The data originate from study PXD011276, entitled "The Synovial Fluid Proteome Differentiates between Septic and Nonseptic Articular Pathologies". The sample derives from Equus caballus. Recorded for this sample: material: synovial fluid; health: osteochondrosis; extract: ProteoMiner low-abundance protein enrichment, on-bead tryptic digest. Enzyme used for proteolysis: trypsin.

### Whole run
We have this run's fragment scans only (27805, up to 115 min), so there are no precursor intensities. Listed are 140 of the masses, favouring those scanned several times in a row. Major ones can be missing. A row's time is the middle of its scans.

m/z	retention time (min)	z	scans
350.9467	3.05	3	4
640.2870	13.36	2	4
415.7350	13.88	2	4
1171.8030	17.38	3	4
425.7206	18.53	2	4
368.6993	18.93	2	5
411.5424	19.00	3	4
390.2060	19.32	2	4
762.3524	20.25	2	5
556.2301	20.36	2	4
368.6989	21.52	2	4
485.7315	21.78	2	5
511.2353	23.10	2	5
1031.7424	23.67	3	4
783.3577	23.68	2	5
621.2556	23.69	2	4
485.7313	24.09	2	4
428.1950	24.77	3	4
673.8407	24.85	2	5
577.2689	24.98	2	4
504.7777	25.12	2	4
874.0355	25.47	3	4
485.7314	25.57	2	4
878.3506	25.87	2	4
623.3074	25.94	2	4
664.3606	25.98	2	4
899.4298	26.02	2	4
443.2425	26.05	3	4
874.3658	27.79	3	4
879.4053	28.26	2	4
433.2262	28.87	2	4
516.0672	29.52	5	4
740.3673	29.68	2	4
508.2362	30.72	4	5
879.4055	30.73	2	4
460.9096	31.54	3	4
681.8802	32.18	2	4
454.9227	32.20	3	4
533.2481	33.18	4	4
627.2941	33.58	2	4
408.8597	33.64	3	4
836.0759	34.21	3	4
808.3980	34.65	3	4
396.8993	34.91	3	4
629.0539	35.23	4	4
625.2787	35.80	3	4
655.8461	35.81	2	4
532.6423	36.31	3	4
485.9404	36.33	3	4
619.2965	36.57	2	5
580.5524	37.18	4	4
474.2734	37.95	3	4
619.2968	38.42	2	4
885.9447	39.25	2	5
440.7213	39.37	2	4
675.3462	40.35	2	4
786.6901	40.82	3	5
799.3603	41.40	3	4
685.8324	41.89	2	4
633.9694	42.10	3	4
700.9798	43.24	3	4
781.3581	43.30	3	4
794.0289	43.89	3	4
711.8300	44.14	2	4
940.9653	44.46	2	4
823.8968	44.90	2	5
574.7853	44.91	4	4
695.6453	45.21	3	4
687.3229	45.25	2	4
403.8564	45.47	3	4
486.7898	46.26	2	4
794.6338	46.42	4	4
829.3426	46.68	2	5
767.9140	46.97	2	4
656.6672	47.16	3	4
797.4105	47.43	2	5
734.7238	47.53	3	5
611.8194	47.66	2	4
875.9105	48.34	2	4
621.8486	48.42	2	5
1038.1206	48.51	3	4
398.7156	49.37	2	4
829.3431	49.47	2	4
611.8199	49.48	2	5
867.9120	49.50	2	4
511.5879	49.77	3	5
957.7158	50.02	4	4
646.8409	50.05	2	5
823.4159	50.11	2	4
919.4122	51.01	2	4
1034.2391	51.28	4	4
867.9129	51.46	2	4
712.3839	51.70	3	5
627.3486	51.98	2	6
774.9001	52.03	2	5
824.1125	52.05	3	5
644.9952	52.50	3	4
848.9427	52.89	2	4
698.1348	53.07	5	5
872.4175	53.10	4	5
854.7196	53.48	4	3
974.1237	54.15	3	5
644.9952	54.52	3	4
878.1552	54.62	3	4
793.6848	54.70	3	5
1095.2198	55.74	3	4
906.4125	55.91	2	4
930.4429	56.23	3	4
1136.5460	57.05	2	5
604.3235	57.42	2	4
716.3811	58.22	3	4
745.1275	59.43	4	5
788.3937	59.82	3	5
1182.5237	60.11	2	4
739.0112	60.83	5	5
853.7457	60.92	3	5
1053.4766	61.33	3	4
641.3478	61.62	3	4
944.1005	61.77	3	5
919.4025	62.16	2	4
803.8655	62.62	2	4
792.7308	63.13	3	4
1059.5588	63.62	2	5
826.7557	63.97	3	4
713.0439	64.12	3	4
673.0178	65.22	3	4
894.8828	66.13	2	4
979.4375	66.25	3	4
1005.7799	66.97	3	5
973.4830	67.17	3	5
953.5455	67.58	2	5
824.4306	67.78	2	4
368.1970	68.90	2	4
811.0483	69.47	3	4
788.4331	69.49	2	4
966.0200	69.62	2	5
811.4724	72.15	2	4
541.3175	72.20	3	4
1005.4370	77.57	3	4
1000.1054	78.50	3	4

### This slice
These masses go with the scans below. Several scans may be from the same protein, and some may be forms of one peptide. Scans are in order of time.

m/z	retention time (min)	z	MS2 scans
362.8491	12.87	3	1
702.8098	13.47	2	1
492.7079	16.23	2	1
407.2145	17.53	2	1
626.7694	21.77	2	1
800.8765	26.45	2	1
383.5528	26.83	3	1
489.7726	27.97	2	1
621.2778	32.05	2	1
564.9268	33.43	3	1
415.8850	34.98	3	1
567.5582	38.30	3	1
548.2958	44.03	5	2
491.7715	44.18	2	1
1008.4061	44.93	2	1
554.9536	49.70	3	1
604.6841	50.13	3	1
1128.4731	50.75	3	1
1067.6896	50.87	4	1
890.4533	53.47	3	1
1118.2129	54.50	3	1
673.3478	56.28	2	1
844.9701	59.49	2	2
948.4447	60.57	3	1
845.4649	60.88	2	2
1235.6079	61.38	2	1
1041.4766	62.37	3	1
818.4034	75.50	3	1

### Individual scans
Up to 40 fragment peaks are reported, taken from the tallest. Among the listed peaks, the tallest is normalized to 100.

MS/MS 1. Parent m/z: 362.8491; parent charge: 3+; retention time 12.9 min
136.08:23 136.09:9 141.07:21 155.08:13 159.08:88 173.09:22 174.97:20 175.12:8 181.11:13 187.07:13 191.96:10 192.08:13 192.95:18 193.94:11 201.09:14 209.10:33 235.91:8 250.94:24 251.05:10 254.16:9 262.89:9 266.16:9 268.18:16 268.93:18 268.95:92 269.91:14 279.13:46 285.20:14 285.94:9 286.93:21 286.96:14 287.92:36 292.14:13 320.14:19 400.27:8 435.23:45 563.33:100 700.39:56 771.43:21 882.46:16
Marked peaks: 279.13 -> y2 +PY, 435.23 -> y3 +R, 563.33 -> y4 +K, 700.39 -> y5 +H, 771.43 -> y6 +A, 187.07 -> b2 +DA, 882.46 -> y7-H2O, 159.08 -> a2, 173.09 -> AE-CO internal, 181.11 -> AH-CO internal, 201.09 -> AE internal, 209.10 -> AH internal, 254.16 -> RP internal, 266.16 -> HK internal, 285.20 -> KR internal, 136.08 -> immonium Y
ID: DAEAHKRPY
Conf.: almost certain, 99%
Protein: Complement factor D (A0A3Q2LBP6)

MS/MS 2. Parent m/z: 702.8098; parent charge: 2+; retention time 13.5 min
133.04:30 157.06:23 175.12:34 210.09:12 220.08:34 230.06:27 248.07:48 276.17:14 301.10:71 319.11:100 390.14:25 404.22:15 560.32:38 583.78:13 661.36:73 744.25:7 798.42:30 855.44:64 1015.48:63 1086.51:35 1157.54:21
Marked peaks: 175.12 -> y1 +R, 276.17 -> y2 +T, 404.22 -> y3 +Q, 560.32 -> y5 +GV, 661.36 -> y6 +T, 798.42 -> y7 +H, 855.44 -> y8 +G, 1015.48 -> y9 +C(cam), 1086.51 -> y10 +A, 1157.54 -> y11 +A, 248.07 -> b2 +C(cam)S, 319.11 -> b3 +A, 390.14 -> b4 +A, 744.25 -> b7 +C(cam)GH, 230.06 -> b2-H2O, 301.10 -> b3-H2O, 133.04 -> a1, 220.08 -> a2
ID: C(cam)SAAC(cam)GHTGVQTR
Conf.: almost certain, 99%
Protein: Cartilage intermediate layer protein (CILP, F7C2J3)

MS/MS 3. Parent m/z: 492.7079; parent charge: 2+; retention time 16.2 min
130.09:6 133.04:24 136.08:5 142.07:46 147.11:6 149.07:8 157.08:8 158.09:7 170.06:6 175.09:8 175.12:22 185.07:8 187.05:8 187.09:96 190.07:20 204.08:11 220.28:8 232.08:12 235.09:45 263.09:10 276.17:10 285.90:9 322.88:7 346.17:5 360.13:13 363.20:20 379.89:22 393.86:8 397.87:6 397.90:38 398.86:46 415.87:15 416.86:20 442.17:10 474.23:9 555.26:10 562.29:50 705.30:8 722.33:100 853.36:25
Marked peaks: 175.12 -> y1 +R, 276.17 -> y2 +T, 363.20 -> y3 +S, 562.29 -> y5 +AQ, 722.33 -> y6 +C(cam), 853.36 -> y7 +M, 263.09 -> b2 +MM, 158.09 -> y1-NH3, 346.17 -> y3-NH3, 474.23 -> y4-NH3, 705.30 -> y6-NH3, 235.09 -> a2, 360.13 -> C(cam)AQ internal, 133.04 -> immonium C(cam)
ID: MMC(cam)AQSTR
Conf.: almost certain, 99%
Protein: Complement factor D (A0A3Q2LBP6)

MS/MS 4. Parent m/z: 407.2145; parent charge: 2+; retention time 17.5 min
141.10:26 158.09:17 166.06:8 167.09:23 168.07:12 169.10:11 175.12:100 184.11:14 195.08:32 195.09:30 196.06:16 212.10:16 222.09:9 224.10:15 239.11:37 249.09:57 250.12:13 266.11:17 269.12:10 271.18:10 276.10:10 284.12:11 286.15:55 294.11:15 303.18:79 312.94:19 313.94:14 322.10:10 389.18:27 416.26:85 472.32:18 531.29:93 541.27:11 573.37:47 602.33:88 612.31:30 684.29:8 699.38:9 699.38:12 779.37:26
Marked peaks: 175.12 -> y1 +R, 303.18 -> y2 +Q, 416.26 -> y3 +L, 531.29 -> y4 +D, 602.33 -> y5 +A, 699.38 -> y6 +P, 212.10 -> b2 +NP, 158.09 -> y1-NH3, 286.15 -> y2-NH3, 195.08 -> b2-NH3, 266.11 -> b3-NH3, 184.11 -> a2, 141.10 -> PA-CO internal, 169.10 -> PA internal, 284.12 -> PAD internal
ID: NPADLQR
Conf.: almost certain, 99%
Protein: EGF-containing fibulin-like extracellular matrix protein 1 (EFEMP1, F6PVG3)

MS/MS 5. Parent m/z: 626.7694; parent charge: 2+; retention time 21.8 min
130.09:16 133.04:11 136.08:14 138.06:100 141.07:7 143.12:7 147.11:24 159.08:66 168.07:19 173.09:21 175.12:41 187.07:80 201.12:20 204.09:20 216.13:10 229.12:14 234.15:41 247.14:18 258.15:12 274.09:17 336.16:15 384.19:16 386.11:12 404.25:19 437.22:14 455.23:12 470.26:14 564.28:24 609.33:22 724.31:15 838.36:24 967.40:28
Marked peaks: 147.11 -> y1 +K, 234.15 -> y2 +S, 404.25 -> y4 +GI, 564.28 -> y5 +C(cam), 724.31 -> y6 +C(cam), 838.36 -> y7 +N, 967.40 -> y8 +E, 187.07 -> b2 +DA, 130.09 -> y1-NH3, 216.13 -> y2-H2O, 159.08 -> a2, 258.15 -> a3, 201.12 -> IS internal, 229.12 -> VE internal, 133.04 -> immonium C(cam)
ID: DAVENC(cam)C(cam)GISK
Conf.: almost certain, 99%
Protein: Cartilage intermediate layer protein (CILP, F7C2J3)

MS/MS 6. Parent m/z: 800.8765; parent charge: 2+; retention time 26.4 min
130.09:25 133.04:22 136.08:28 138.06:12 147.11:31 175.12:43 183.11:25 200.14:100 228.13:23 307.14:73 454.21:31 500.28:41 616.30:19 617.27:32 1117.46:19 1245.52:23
Marked peaks: 147.11 -> y1 +K, 307.14 -> y2 +C(cam), 454.21 -> y3 +F, 617.27 -> y4 +Y, 1117.46 -> y9, 1245.52 -> y10 +Q, 228.13 -> b2 +NL, 130.09 -> y1-NH3, 200.14 -> a2, 133.04 -> immonium C(cam), 136.08 -> immonium Y
ID: NLKQDQAGEYFC(cam)K
Conf.: almost certain, 99%
Protein: Cartilage intermediate layer protein (CILP, F7C2J3)

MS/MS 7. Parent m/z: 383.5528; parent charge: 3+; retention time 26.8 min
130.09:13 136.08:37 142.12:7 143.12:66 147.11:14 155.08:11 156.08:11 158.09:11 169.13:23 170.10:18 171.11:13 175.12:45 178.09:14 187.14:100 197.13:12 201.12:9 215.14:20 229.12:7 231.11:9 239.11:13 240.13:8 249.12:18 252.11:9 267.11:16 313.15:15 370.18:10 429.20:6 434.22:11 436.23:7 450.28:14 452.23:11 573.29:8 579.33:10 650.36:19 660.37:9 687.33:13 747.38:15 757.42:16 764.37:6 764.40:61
Marked peaks: 175.12 -> y1 +R, 450.28 -> y3 +FK, 579.33 -> y4 +E, 650.36 -> y5 +A, 764.40 -> y6 +N, 171.11 -> b2 +AV, 158.09 -> y1-NH3, 747.38 -> y6-NH3, 143.12 -> a2
ID: AVTINAEFKR
Conf.: almost certain, 99%
Protein: Cartilage intermediate layer protein (CILP, F7C2J3)

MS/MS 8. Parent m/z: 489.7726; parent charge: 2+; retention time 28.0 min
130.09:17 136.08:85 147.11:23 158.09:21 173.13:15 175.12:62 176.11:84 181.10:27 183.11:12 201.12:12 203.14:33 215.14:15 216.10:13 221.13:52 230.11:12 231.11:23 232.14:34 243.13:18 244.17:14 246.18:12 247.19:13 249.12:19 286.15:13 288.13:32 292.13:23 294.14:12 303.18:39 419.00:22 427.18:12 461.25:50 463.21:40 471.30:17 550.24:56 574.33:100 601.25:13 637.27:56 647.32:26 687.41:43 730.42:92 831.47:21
Marked peaks: 175.12 -> y1 +R, 232.14 -> y2 +G, 461.25 -> y4 +TQ, 574.33 -> y5 +I, 730.42 -> y7 +GV, 831.47 -> y8 +T, 249.12 -> b2 +FT, 158.09 -> y1-NH3, 231.11 -> b2-H2O, 288.13 -> b3-H2O, 221.13 -> a2
ID: FTGVITQGR
Conf.: almost certain, 99%
Protein: Adipocyte enhancer-binding protein 1 (AEBP1, F7C2Y5)

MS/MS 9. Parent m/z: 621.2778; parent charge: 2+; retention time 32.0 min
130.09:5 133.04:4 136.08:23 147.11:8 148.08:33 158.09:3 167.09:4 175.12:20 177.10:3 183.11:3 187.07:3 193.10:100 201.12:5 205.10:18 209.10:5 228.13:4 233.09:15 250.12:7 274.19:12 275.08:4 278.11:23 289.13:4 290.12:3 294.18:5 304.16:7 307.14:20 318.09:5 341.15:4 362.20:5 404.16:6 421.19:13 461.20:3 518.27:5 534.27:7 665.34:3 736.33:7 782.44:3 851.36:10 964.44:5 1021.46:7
Marked peaks: 175.12 -> y1 +R, 304.16 -> y2 +E, 362.20 -> b3 +FLT, 158.09 -> y1-NH3
ID: FLTMNSEDER
Conf.: about even, 45%
Protein: Potassium channel subfamily K member (KCNK9, F6Z4G1), if the peptide is right

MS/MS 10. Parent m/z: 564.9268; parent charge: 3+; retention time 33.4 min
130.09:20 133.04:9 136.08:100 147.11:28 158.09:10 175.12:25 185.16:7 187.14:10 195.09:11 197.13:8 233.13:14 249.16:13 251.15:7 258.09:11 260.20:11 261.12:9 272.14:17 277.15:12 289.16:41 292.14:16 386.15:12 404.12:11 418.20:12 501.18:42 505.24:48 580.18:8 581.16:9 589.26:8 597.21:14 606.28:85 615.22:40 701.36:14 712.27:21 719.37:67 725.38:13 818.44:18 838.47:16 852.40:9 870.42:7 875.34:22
Marked peaks: 175.12 -> y1 +R, 289.16 -> y2 +N, 418.20 -> y3 +E, 505.24 -> y4 +S, 606.28 -> y5 +T, 719.37 -> y6 +L, 818.44 -> y7 +V, 615.22 -> b5, 712.27 -> b6 +P, 875.34 -> b7 +Y, 158.09 -> y1-NH3, 272.14 -> y2-NH3, 589.26 -> y5-NH3, 701.36 -> y6-H2O, 597.21 -> b5-H2O, 233.13 -> PY-CO internal, 258.09 -> PC(cam) internal, 261.12 -> PY internal, 386.15 -> PC(cam)Q internal, 404.12 -> C(cam)QD internal, 501.18 -> PC(cam)QD internal, 133.04 -> immonium C(cam), 136.08 -> immonium Y
ID: NPC(cam)QDPYVLTSENR
Conf.: almost certain, 99%
Protein: EGF-containing fibulin-like extracellular matrix protein 1 (EFEMP1, F6PVG3)

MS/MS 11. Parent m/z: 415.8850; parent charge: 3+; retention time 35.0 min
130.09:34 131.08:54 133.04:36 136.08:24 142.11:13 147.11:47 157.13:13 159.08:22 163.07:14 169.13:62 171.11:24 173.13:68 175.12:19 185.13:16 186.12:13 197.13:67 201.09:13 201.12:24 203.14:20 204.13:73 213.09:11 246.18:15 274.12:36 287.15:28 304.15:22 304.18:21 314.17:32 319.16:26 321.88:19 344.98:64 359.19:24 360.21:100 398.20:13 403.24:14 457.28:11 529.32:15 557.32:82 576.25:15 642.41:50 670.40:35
Marked peaks: 147.11 -> y1 +K, 204.13 -> y2 +G, 319.16 -> y3 +D, 576.25 -> y5 +C(cam)P, 304.18 -> b2 +FR, 403.24 -> b3 +V, 557.32 -> b5 +PG, 670.40 -> b6 +L, 130.09 -> y1-NH3, 186.12 -> y2-H2O, 398.20 -> y4-H2O, 287.15 -> b2-NH3, 529.32 -> a5, 642.41 -> a6, 133.04 -> immonium C(cam)
ID: FRVPGLC(cam)PDGK
Conf.: almost certain, 99%
Protein: Cartilage intermediate layer protein (CILP, F7C2J3)

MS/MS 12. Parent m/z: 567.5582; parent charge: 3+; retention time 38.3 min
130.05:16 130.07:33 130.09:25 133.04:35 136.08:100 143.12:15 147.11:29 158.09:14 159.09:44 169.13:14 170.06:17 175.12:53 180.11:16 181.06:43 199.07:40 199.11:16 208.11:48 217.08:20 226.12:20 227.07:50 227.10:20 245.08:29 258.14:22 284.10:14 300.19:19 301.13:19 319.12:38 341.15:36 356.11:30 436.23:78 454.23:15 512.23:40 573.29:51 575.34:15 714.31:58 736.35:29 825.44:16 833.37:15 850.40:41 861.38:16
Marked peaks: 175.12 -> y1 +R, 436.23 -> y4 +GGF, 573.29 -> y5 +H, 736.35 -> y6 +Y, 850.40 -> y7 +N, 245.08 -> b2 +ED, 158.09 -> y1-NH3, 833.37 -> y7-NH3, 227.07 -> b2-H2O, 356.11 -> b3-H2O, 217.08 -> a2, 301.13 -> WN internal, 133.04 -> immonium C(cam), 136.08 -> immonium Y, 159.09 -> immonium W
ID: EDEMC(cam)WNYHGGFR
Conf.: almost certain, 99%
Protein: EGF-containing fibulin-like extracellular matrix protein 1 (EFEMP1, F6PVG3)

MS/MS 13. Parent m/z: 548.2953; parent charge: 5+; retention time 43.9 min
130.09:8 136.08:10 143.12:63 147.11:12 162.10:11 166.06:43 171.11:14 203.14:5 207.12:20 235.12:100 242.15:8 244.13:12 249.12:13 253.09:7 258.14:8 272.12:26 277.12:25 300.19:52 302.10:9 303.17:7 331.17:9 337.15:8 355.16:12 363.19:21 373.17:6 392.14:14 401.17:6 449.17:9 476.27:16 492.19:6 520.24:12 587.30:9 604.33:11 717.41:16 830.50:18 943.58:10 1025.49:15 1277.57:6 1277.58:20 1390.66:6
Marked peaks: 147.11 -> y1 +K, 363.19 -> y3 +SE, 476.27 -> y4 +L, 604.33 -> y5 +Q, 717.41 -> y6 +L, 830.50 -> y7 +L, 943.58 -> y8 +L, 171.11 -> b2 +AV, 130.09 -> y1-NH3, 258.14 -> y2-H2O, 587.30 -> y5-NH3, 143.12 -> a2
ID: AVPHPESRPETIDHDLLLLQLSEK
Conf.: highly likely, 90%
Protein: Complement factor D (A0A3Q2LBP6)

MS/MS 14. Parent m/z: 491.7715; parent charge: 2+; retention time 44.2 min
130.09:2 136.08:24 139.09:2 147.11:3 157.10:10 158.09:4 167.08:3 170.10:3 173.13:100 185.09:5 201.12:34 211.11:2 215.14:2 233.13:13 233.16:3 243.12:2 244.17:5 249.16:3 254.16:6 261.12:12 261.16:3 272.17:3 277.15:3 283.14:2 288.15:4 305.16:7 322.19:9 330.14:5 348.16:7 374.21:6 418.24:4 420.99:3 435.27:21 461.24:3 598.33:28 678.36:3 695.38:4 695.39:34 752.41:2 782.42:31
Marked peaks: 322.19 -> y2 +FR, 435.27 -> y3 +L, 598.33 -> y4 +Y, 695.39 -> y5 +P, 782.42 -> y6 +S, 201.12 -> b2 +SL, 288.15 -> b3 +S, 158.09 -> y1-NH3, 305.16 -> y2-NH3, 418.24 -> y3-NH3, 678.36 -> y5-NH3, 173.13 -> a2, 157.10 -> SP-CO internal, 167.08 -> SP-H2O internal, 185.09 -> SP internal, 233.13 -> PY-CO internal, 233.16 -> LF-CO internal, 249.16 -> YL-CO internal, 261.12 -> PY internal, 261.16 -> LF internal, 277.15 -> YL internal, 330.14 -> SPY-H2O internal, 348.16 -> SPY internal, 374.21 -> PYL internal, 461.24 -> LSPY internal, 136.08 -> immonium Y
ID: SLSPYLFR
Conf.: almost certain, 99%
Protein: Secreted phosphoprotein 24 (SPP2, F7DIX7)

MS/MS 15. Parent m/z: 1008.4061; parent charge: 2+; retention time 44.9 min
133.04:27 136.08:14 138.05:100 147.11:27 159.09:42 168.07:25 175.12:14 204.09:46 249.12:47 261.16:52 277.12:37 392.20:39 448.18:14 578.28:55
Marked peaks: 147.11 -> y1 +K, 261.16 -> y2 +N, 392.20 -> y3 +M, 578.28 -> y4 +W, 277.12 -> b2 +FE, 448.18 -> b4 +GN, 249.12 -> a2, 133.04 -> immonium C(cam), 159.09 -> immonium W
ID: FEGNC(cam)AEQDGSGWWMNK
Conf.: highly likely, 90%
Protein: Fibrinogen gamma chain (FGG, F6W2Y1)

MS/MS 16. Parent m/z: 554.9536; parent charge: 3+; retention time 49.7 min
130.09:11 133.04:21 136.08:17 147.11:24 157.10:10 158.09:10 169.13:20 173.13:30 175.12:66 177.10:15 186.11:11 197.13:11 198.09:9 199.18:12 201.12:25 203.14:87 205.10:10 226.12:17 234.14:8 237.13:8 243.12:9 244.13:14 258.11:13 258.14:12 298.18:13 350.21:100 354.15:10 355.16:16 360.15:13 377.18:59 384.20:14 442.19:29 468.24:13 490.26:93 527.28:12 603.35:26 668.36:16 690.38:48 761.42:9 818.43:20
Marked peaks: -
ID: unassigned

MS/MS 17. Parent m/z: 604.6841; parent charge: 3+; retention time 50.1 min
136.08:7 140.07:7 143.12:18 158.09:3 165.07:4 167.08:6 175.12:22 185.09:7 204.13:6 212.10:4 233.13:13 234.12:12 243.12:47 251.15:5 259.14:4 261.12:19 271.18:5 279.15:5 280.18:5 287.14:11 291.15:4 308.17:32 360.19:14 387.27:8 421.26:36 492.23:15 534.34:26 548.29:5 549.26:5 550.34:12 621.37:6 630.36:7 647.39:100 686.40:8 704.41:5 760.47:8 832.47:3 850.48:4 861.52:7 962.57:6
Marked peaks: 175.12 -> y1 +R, 387.27 -> y3 +VL, 550.34 -> y4 +Y, 647.39 -> y5 +P, 760.47 -> y6 +I, 861.52 -> y7 +T, 962.57 -> y8 +T, 308.17 -> b2 +(cam)-IH, 421.26 -> b3 +L, 534.34 -> b4 +I, 621.37 -> b5 +S, 850.48 -> b7 +TQ, 158.09 -> y1-NH3, 271.18 -> y2-NH3, 630.36 -> y5-NH3, 704.41 -> b6-H2O, 832.47 -> b7-H2O, 143.12 -> a1, 280.18 -> a2, 233.13 -> PY-CO internal, 251.15 -> HL internal, 261.12 -> PY internal, 360.19 -> PYV internal, 136.08 -> immonium Y
ID: (cam)-IHLISTQTTIPYVLR
Conf.: about even, 60%
Other candidates: IH(cam)LISTQTTIPYVLR [less likely, 10%]
The doubt is over which residue is modified.
Protein: Fibrinogen gamma chain (FGG, F6W2Y1), if the peptide is right

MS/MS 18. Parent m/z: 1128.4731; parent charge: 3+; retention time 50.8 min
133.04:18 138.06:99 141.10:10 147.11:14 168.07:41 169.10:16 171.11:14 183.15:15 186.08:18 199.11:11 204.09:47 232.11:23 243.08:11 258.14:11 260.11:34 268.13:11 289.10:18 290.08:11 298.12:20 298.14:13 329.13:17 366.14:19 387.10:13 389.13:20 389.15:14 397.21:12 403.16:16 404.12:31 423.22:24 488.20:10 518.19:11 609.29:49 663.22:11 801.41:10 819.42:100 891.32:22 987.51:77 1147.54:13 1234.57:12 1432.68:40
Marked peaks: 147.11 -> y1 +K, 423.22 -> y3 +FE, 609.29 -> y5 +GE, 819.42 -> y7 +PI, 987.51 -> y9 +PA, 1147.54 -> y10 +C(cam), 1234.57 -> y11 +S, 1432.68 -> y13 +PT, 260.11 -> b2 +VC(cam), 389.15 -> b3 +E, 258.14 -> y2-H2O, 801.41 -> y7-H2O, 232.11 -> a2, 141.10 -> PA-CO internal, 169.10 -> PA internal, 171.11 -> IG internal, 199.11 -> PT internal, 289.10 -> C(cam)Q internal, 290.08 -> C(cam)E internal, 329.13 -> C(cam)PA internal, 397.21 -> PIGE internal, 403.16 -> C(cam)EL internal, 404.12 -> C(cam)QD internal, 488.20 -> PMC(cam)V internal, 518.19 -> C(cam)ELD internal, 133.04 -> immonium C(cam)
ID: VC(cam)ELDENNSPMC(cam)VC(cam)QDPTSC(cam)PAPIGEFEK
Conf.: highly likely, 90%
Protein: SPARC (SPARC, F7APH4)

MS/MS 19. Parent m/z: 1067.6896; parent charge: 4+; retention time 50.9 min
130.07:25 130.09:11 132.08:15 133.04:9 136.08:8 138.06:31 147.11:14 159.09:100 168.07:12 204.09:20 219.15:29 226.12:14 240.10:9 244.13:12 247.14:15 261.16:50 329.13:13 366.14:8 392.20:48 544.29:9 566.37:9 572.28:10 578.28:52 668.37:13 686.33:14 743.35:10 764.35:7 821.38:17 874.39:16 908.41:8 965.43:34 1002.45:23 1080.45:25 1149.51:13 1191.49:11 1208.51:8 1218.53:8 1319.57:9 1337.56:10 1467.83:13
Compared with scan 15, this peptide measures about 2251.93 Da heavier. Recurring here: scan 15's y1, y2, y3 and y4.
Marked peaks: 147.11 -> y1 +K, 261.16 -> y2 +N, 392.20 -> y3 +M, 578.28 -> y4 +W, 764.35 -> y5 +W, 821.38 -> y6 +G, 908.41 -> y7 +S, 965.43 -> y8 +G, 1080.45 -> y9 +D, 1208.51 -> y10 +Q, 1337.56 -> y11 +E, 247.14 -> b2 +VF, 572.28 -> b5 +TSH, 686.33 -> b6 +N, 743.35 -> b7 +G, 874.39 -> b8 +M, 1002.45 -> b9 +Q, 1149.51 -> b10 +F, 130.09 -> y1-NH3, 244.13 -> y2-NH3, 1191.49 -> y10-NH3, 1218.53 -> b11-H2O, 1319.57 -> b12-H2O, 219.15 -> a2, 544.29 -> a5, 133.04 -> immonium C(cam), 159.09 -> immonium W
ID: VFTSHNGMQFSTWDNDNDRFEGNC(cam)AEQDGSGWWMNK
Conf.: almost certain, 99%
Protein: Fibrinogen gamma chain (FGG, F6W2Y1)

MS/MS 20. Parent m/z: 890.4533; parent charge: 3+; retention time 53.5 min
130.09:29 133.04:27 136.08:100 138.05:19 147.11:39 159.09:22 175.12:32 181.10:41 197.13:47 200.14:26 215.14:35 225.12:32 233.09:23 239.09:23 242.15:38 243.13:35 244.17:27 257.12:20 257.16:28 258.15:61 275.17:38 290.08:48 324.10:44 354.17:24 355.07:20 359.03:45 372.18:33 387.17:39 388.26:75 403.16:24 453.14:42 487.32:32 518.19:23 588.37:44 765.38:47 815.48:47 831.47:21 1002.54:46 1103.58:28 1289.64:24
Marked peaks: 147.11 -> y1 +K, 275.17 -> y2 +Q, 388.26 -> y3 +L, 487.32 -> y4 +V, 244.17 -> y4^2, 588.37 -> y5 +T, 831.47 -> y7 +GW, 1002.54 -> y9 +GN, 1103.58 -> y10 +T, 1289.64 -> y12 +DA, 200.14 -> b2 +AK, 815.48 -> b7, 130.09 -> y1-NH3, 257.16 -> y2-H2O, 258.15 -> y2-NH3, 215.14 -> EI-CO internal, 225.12 -> EI-H2O internal, 242.15 -> LQ internal, 243.13 -> EI internal, 257.12 -> QQ internal, 290.08 -> C(cam)E internal, 324.10 -> YC(cam) internal, 403.16 -> C(cam)EI internal, 453.14 -> YC(cam)E internal, 518.19 -> C(cam)EID internal, 133.04 -> immonium C(cam), 136.08 -> immonium Y, 159.09 -> immonium W
ID: AKQQFLVYC(cam)EIDATGNGWTVLQK
Conf.: almost certain, 99%
Protein: Fibrinogen gamma chain (FGG, F6W2Y1)

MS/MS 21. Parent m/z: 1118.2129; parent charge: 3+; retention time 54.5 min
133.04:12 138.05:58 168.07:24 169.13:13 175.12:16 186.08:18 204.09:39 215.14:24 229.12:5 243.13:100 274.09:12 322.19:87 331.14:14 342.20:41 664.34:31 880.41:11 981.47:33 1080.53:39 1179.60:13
Marked peaks: 175.12 -> y1 +R, 322.19 -> y2 +F, 664.34 -> y5 +NLD, 880.41 -> y7 +TD, 981.47 -> y8 +T, 1080.53 -> y9 +V, 1179.60 -> y10 +V, 243.13 -> b2 +LE, 342.20 -> b3 +V, 215.14 -> a2, 229.12 -> EV internal, 331.14 -> LGC(cam) internal, 133.04 -> immonium C(cam)
ID: LEVLGC(cam)PVSPVHSYYTQNEVVTTDNLDFR
Conf.: highly likely, 90%
Protein: Adipocyte enhancer-binding protein 1 (AEBP1, F7C2Y5)

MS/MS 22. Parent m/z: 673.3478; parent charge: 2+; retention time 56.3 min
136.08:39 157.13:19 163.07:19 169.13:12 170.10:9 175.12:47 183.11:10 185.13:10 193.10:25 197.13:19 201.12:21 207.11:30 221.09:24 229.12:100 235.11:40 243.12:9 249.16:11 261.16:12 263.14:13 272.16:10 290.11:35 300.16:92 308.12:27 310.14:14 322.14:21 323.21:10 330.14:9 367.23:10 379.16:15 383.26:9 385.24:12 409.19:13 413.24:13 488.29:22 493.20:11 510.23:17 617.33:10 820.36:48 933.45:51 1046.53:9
Marked peaks: 175.12 -> y1 +R, 510.23 -> y4 +YGD, 820.36 -> y6 +FY, 933.45 -> y7 +L, 1046.53 -> y8 +I, 229.12 -> b2 +LD, 300.16 -> b3 +A, 413.24 -> b4 +I, 330.14 -> y3-NH3, 493.20 -> y4-NH3, 201.12 -> a2, 272.16 -> a3, 385.24 -> a4, 157.13 -> AI-CO internal, 185.13 -> AI internal, 193.10 -> YG-CO internal, 221.09 -> YG internal, 261.16 -> LF internal, 136.08 -> immonium Y
ID: LDAILFYYGDR
Conf.: highly likely, 90%
Protein: Cartilage intermediate layer protein (CILP, F7C2J3)

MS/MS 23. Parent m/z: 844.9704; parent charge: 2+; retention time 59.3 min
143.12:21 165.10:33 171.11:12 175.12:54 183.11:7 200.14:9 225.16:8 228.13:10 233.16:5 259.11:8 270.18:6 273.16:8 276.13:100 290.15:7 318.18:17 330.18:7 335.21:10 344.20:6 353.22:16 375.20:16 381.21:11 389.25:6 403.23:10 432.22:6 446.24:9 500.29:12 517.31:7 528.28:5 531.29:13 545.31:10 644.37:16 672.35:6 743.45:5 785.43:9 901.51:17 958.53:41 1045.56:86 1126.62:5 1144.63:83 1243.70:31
Marked peaks: 175.12 -> y1 +R, 290.15 -> y2 +D, 403.23 -> y3 +L, 531.29 -> y4 +Q, 743.45 -> y6 +VL, 901.51 -> y8 +GT, 958.53 -> y9 +G, 1144.63 -> y11 +VS, 1243.70 -> y12 +V, 171.11 -> b2 +GI, 318.18 -> b3 +F, 446.24 -> b4 +Q, 545.31 -> b5 +V, 644.37 -> b6 +V, 1045.56 -> b11, 1126.62 -> y11-H2O, 528.28 -> b5-NH3, 143.12 -> a2, 517.31 -> a5, 200.14 -> QV-CO internal, 228.13 -> QV internal, 276.13 -> FQ internal, 375.20 -> FQV internal
ID: GIFQVVSGGTVLQLDR
Conf.: almost certain, 99%
Protein: Complement C1q subcomponent subunit A (C1QA, A0A9L0RPF6)

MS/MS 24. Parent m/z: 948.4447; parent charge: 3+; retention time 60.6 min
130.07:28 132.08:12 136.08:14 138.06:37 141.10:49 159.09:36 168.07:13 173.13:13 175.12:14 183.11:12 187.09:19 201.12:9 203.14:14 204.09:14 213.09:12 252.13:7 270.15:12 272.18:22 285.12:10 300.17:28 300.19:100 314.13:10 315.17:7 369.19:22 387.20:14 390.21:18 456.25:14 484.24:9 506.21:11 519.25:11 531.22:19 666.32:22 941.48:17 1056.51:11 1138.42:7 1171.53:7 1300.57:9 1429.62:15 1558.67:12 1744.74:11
Marked peaks: 175.12 -> y1 +R, 390.21 -> y3 +SQ, 519.25 -> y4 +E, 666.32 -> y5 +F, 941.48 -> y7 +FK, 1056.51 -> y8 +D, 1171.53 -> y9 +D, 1300.57 -> y10 +E, 1429.62 -> y11 +E, 1558.67 -> y12 +E, 1744.74 -> y13 +W, 300.17 -> b2 +LW, 387.20 -> b3 +S, 369.19 -> b3-H2O, 272.18 -> a2, 314.13 -> PDT internal, 315.17 -> SLN internal, 484.24 -> PDTGL internal, 159.09 -> immonium W
ID: LWSLNPDTGLWEEEDDFKFESQR as its M+2 isotope
Conf.: almost certain, 98%
Protein: Cartilage intermediate layer protein (CILP, F7C2J3)

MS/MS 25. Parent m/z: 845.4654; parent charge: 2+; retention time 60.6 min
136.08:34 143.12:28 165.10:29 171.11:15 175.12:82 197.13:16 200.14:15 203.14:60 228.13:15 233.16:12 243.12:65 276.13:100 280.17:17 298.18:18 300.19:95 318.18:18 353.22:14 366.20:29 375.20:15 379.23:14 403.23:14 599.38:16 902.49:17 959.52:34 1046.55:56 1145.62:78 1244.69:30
Against scan 23, the neutral mass is about 0.99 Da heavier. The peaks in common include that scan's b2, b3, y1 and y3. Moved by the same mass: that scan's y8 to 902.49, y9 to 959.52, y11 to 1145.62, y12 to 1244.69.
Marked peaks: 175.12 -> y1 +R, 403.23 -> y3 +LD, 902.49 -> y8, 959.52 -> y9 +G, 1046.55 -> y10 +S, 1145.62 -> y11 +V, 1244.69 -> y12 +V, 171.11 -> b2 +GI, 318.18 -> b3 +F, 143.12 -> a2, 375.20 -> FQV internal
ID: GIFQVVSGGTVLQ(deam)LDR
Conf.: highly likely, 95%
Protein: Complement C1q subcomponent subunit A (C1QA, A0A9L0RPF6)

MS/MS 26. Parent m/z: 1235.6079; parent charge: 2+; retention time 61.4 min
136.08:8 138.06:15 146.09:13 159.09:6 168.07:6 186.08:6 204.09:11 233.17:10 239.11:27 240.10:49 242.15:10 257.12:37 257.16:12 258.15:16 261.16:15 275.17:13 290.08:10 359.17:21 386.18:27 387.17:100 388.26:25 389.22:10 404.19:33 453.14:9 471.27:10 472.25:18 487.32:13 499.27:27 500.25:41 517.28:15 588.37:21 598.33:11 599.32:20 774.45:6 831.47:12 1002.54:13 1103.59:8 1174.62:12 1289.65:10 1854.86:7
Relative to scan 20, the neutral mass is about 199.14 Da lighter. Recurring here: scan 20's y2, y3, y4, y5, y7, y9, y10 and y12.
Marked peaks: 275.17 -> y2 +QK, 388.26 -> y3 +L, 487.32 -> y4 +V, 588.37 -> y5 +T, 774.45 -> y6 +W, 831.47 -> y7 +G, 1002.54 -> y9 +GN, 1103.59 -> y10 +T, 1174.62 -> y11 +A, 1289.65 -> y12 +D, 1854.86 -> y16, 257.12 -> b2 +QQ, 404.19 -> b3 +F, 517.28 -> b4 +L, 257.16 -> y2-H2O, 258.15 -> y2-NH3, 239.11 -> b2-H2O, 240.10 -> b2-NH3, 386.18 -> b3-H2O, 387.17 -> b3-NH3, 499.27 -> b4-H2O, 500.25 -> b4-NH3, 598.33 -> b5-H2O, 599.32 -> b5-NH3, 233.17 -> FL-CO internal, 242.15 -> LQ internal, 261.16 -> FL internal, 290.08 -> C(cam)E internal, 389.22 -> QFL internal, 453.14 -> YC(cam)E internal, 136.08 -> immonium Y, 159.09 -> immonium W
ID: QQFLVYC(cam)EIDATGNGWTVLQK
Conf.: almost certain, 99%
Protein: Fibrinogen gamma chain (FGG, F6W2Y1)

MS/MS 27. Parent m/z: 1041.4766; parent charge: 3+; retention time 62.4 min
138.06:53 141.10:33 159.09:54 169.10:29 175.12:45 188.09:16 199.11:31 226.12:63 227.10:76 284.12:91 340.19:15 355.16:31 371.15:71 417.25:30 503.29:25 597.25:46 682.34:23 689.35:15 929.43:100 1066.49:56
Marked peaks: 175.12 -> y1 +R, 417.25 -> y3 +IE, 929.43 -> y9, 1066.49 -> y10 +H, 169.10 -> b2 +PA, 284.12 -> b3 +D, 371.15 -> b4 +S, 597.25 -> b6 +PE, 141.10 -> a2, 199.11 -> PE-CO internal, 227.10 -> PE internal, 340.19 -> PEI internal, 159.09 -> immonium W
ID: PADSPEIPGEWTTWFNIDHPGGEGDIER
Conf.: highly likely, 90%
Protein: Cartilage intermediate layer protein (CILP, F7C2J3)

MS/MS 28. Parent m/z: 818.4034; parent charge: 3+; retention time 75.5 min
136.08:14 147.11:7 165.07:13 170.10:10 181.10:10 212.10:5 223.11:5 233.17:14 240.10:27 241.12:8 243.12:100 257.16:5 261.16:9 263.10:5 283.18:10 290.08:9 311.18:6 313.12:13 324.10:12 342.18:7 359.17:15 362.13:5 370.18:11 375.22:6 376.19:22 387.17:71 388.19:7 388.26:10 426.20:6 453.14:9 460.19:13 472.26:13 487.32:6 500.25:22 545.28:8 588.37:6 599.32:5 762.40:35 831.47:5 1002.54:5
Compared with scan 26, the neutral mass is about 17.01 Da lighter. The peaks in common include that scan's y3, y4, y5, y7 and y9.
Marked peaks: 147.11 -> y1 +K, 388.26 -> y3 +LQ, 487.32 -> y4 +V, 588.37 -> y5 +T, 831.47 -> y7 +GW, 1002.54 -> y9 +GN, 240.10 -> b2 +(pyro)-QQ, 387.17 -> b3 +F, 500.25 -> b4 +L, 599.32 -> b5 +V, 257.16 -> y2-H2O, 212.10 -> a2, 359.17 -> a3, 472.26 -> a4, 453.14 -> YC(cam)E internal, 136.08 -> immonium Y
ID: (pyro)-QQFLVYC(cam)EIDATGNGWTVLQK
Conf.: highly likely, 90%
Protein: Fibrinogen gamma chain (FGG, F6W2Y1)

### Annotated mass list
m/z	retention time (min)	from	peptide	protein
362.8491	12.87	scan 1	DAEAHKRPY	Complement factor D (A0A3Q2LBP6)
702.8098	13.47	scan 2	C(cam)SAAC(cam)GHTGVQTR	CILP
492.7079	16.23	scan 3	MMC(cam)AQSTR	Complement factor D (A0A3Q2LBP6)
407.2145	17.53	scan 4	NPADLQR	EFEMP1
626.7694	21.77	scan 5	DAVENC(cam)C(cam)GISK	CILP
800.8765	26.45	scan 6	NLKQDQAGEYFC(cam)K	CILP
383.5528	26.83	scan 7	AVTINAEFKR	CILP
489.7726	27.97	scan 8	FTGVITQGR	AEBP1
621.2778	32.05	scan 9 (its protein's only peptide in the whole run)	FLTMNSEDER (only a guess)	KCNK9, if the peptide is right (rests on one peptide)
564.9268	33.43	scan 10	NPC(cam)QDPYVLTSENR	EFEMP1
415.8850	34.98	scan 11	FRVPGLC(cam)PDGK	CILP
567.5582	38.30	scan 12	EDEMC(cam)WNYHGGFR	EFEMP1
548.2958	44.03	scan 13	AVPHPESRPETIDHDLLLLQLSEK	Complement factor D (A0A3Q2LBP6)
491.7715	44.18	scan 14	SLSPYLFR	SPP2
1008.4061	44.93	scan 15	FEGNC(cam)AEQDGSGWWMNK	FGG
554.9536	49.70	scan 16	not assigned	-
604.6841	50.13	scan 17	(cam)-IHLISTQTTIPYVLR (uncertain)	FGG, if the peptide is right
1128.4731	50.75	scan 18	VC(cam)ELDENNSPMC(cam)VC(cam)QDPTSC(cam)PAPIGEFEK	SPARC
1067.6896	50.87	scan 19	VFTSHNGMQFSTWDNDNDRFEGNC(cam)AEQDGSGWWMNK	FGG
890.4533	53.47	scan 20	AKQQFLVYC(cam)EIDATGNGWTVLQK	FGG
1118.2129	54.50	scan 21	LEVLGC(cam)PVSPVHSYYTQNEVVTTDNLDFR	AEBP1
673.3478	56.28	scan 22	LDAILFYYGDR	CILP
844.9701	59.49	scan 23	GIFQVVSGGTVLQLDR	C1QA
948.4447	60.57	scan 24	LWSLNPDTGLWEEEDDFKFESQR as its M+2 isotope	CILP
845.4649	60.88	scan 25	GIFQVVSGGTVLQ(deam)LDR	C1QA
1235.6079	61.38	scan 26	QQFLVYC(cam)EIDATGNGWTVLQK	FGG
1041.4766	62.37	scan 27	PADSPEIPGEWTTWFNIDHPGGEGDIER	CILP
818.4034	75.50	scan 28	(pyro)-QQFLVYC(cam)EIDATGNGWTVLQK	FGG

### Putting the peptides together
- Scans 1, 3 and 13: 3 peptides of Complement factor D (A0A3Q2LBP6). These scans cover residues 191-199, 260-283 and 353-360 of its 419 residues.
- Scans 2, 5, 6, 7, 11, 22, 24 and 27: 8 peptides of Cartilage intermediate layer protein (CILP, F7C2J3). These scans cover residues 57-95, 172-184, 273-283, 307-316, 376-388, 460-470 and 709-731 of its 1195 residues.
- Scans 4, 10 and 12: 3 peptides of EGF-containing fibulin-like extracellular matrix protein 1 (EFEMP1, F6PVG3). These scans cover residues 263-269, 467-479 and 484-497 of its 614 residues.
- Scans 8 and 21: 2 peptides of Adipocyte enhancer-binding protein 1 (AEBP1, F7C2Y5). These scans cover residues 460-468 and 541-569 of its 1146 residues.
- Scans 15, 19, 20, 26 and 28: 4 peptides of Fibrinogen gamma chain (FGG, F6W2Y1). These scans cover residues 207-229 and 336-371 of its 444 residues. Scan 17 may belong here too.